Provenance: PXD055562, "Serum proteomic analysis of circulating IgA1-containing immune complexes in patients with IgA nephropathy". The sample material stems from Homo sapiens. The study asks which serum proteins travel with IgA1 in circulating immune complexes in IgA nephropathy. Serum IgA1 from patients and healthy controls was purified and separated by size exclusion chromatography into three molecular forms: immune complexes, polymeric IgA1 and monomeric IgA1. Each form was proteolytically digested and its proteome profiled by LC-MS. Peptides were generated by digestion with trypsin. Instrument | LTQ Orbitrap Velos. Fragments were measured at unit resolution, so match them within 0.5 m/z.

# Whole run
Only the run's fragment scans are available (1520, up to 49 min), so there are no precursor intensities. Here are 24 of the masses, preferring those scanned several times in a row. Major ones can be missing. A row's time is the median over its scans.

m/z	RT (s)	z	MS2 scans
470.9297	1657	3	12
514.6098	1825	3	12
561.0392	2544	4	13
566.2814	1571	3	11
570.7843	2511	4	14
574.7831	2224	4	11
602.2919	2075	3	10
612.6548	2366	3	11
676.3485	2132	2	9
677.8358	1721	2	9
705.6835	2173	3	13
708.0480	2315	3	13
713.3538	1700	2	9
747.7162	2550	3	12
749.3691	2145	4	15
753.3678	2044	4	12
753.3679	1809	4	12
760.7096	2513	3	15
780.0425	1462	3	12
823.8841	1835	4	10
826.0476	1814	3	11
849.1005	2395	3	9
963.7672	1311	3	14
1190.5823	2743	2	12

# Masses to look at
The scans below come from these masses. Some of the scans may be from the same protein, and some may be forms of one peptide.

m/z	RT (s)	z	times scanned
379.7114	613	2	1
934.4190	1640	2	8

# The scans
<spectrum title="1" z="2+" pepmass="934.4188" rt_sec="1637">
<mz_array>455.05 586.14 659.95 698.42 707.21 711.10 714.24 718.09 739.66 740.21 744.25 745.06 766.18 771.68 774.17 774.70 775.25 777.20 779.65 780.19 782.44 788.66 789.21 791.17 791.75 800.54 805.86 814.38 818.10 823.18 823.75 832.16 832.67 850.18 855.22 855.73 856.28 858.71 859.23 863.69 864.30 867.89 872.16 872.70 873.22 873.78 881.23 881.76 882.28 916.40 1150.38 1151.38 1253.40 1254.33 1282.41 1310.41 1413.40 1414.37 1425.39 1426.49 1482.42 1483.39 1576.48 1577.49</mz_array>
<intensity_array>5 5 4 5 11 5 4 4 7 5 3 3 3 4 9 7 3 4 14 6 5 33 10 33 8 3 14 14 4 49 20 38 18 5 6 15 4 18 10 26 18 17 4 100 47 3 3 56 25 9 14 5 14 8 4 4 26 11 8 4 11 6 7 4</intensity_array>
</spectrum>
Possible sequences:
1. SAVQGPPERDLCGCYSVS (very high, 99%)
Protein: Immunoglobulin heavy constant alpha 1 (IGHA1, P01876) (or a close relative)
Ions assigned: 881.76 (b17^2+ or y17-H2O^2+); 832.16 (b16^2+); 788.66 (b15^2+); 1413.40 (b14); 855.73 (y16^2+); 1150.38 (b11); 1253.40 (b12); 805.86 (y15^2+); 707.21 (b14^2+); 1482.42 (y14); 1414.37 (b14 isotope); 1425.39 (y13); 1254.33 (b12 isotope); 1576.48 (b15); 1483.39 (y14 isotope); 1151.38 (b11 isotope); 455.05 (y4); 1577.49 (b15 isotope); 718.09 (y7); 1282.41 (a13); 1426.49 (y13 isotope); 766.18 (b8)

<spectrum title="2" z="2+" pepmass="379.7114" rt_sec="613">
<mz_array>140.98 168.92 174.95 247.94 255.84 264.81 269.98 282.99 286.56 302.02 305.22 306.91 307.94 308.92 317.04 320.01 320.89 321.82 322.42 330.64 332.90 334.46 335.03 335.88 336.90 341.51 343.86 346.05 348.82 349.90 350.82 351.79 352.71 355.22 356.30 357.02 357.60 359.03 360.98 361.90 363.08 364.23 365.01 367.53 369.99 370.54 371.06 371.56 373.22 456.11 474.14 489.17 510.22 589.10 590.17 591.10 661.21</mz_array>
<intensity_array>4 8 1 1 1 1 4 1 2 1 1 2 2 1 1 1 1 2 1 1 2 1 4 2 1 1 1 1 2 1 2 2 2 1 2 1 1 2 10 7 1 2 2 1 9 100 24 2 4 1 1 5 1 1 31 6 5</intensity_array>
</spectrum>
Possible sequences:
1. PATGERK (low, 40%)
2. PATEGKR (very low, 15%)
3. something else (low, 45%)
More than one peptide fits the precursor and some of the fragments.
Ions assigned for the first candidate: 370.54 (precursor-H2O^2+); 590.17 (y5); 168.92 (b2); 591.10 (y5 isotope); 661.21 (y6); 489.17 (y4); 269.98 (b3); 140.98 (a2)

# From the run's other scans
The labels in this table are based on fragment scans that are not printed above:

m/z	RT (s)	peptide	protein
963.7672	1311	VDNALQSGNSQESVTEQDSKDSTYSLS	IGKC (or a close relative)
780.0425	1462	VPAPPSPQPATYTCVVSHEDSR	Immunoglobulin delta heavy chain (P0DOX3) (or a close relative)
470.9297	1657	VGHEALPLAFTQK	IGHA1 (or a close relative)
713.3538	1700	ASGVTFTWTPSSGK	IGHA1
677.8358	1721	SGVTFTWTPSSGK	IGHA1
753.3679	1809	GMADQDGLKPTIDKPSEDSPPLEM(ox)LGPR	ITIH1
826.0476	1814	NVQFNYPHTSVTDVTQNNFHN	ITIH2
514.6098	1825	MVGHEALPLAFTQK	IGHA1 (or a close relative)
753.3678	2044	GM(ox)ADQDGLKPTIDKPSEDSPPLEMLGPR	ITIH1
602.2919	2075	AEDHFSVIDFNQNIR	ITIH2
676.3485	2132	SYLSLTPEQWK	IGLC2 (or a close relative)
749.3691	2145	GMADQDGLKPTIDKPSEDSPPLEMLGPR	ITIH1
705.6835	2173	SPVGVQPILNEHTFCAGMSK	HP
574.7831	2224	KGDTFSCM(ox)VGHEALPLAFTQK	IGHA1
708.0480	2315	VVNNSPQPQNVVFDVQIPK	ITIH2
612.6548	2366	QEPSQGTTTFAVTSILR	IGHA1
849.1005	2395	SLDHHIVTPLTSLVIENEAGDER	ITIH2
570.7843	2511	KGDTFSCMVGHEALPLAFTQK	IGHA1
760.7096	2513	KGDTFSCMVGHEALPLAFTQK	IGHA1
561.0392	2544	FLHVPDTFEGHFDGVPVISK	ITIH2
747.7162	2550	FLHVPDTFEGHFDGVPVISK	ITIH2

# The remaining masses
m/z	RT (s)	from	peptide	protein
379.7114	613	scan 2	PATGERK (only a guess)	-
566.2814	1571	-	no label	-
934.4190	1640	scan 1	SAVQGPPERDLCGCYSVS	IGHA1 (or a close relative)
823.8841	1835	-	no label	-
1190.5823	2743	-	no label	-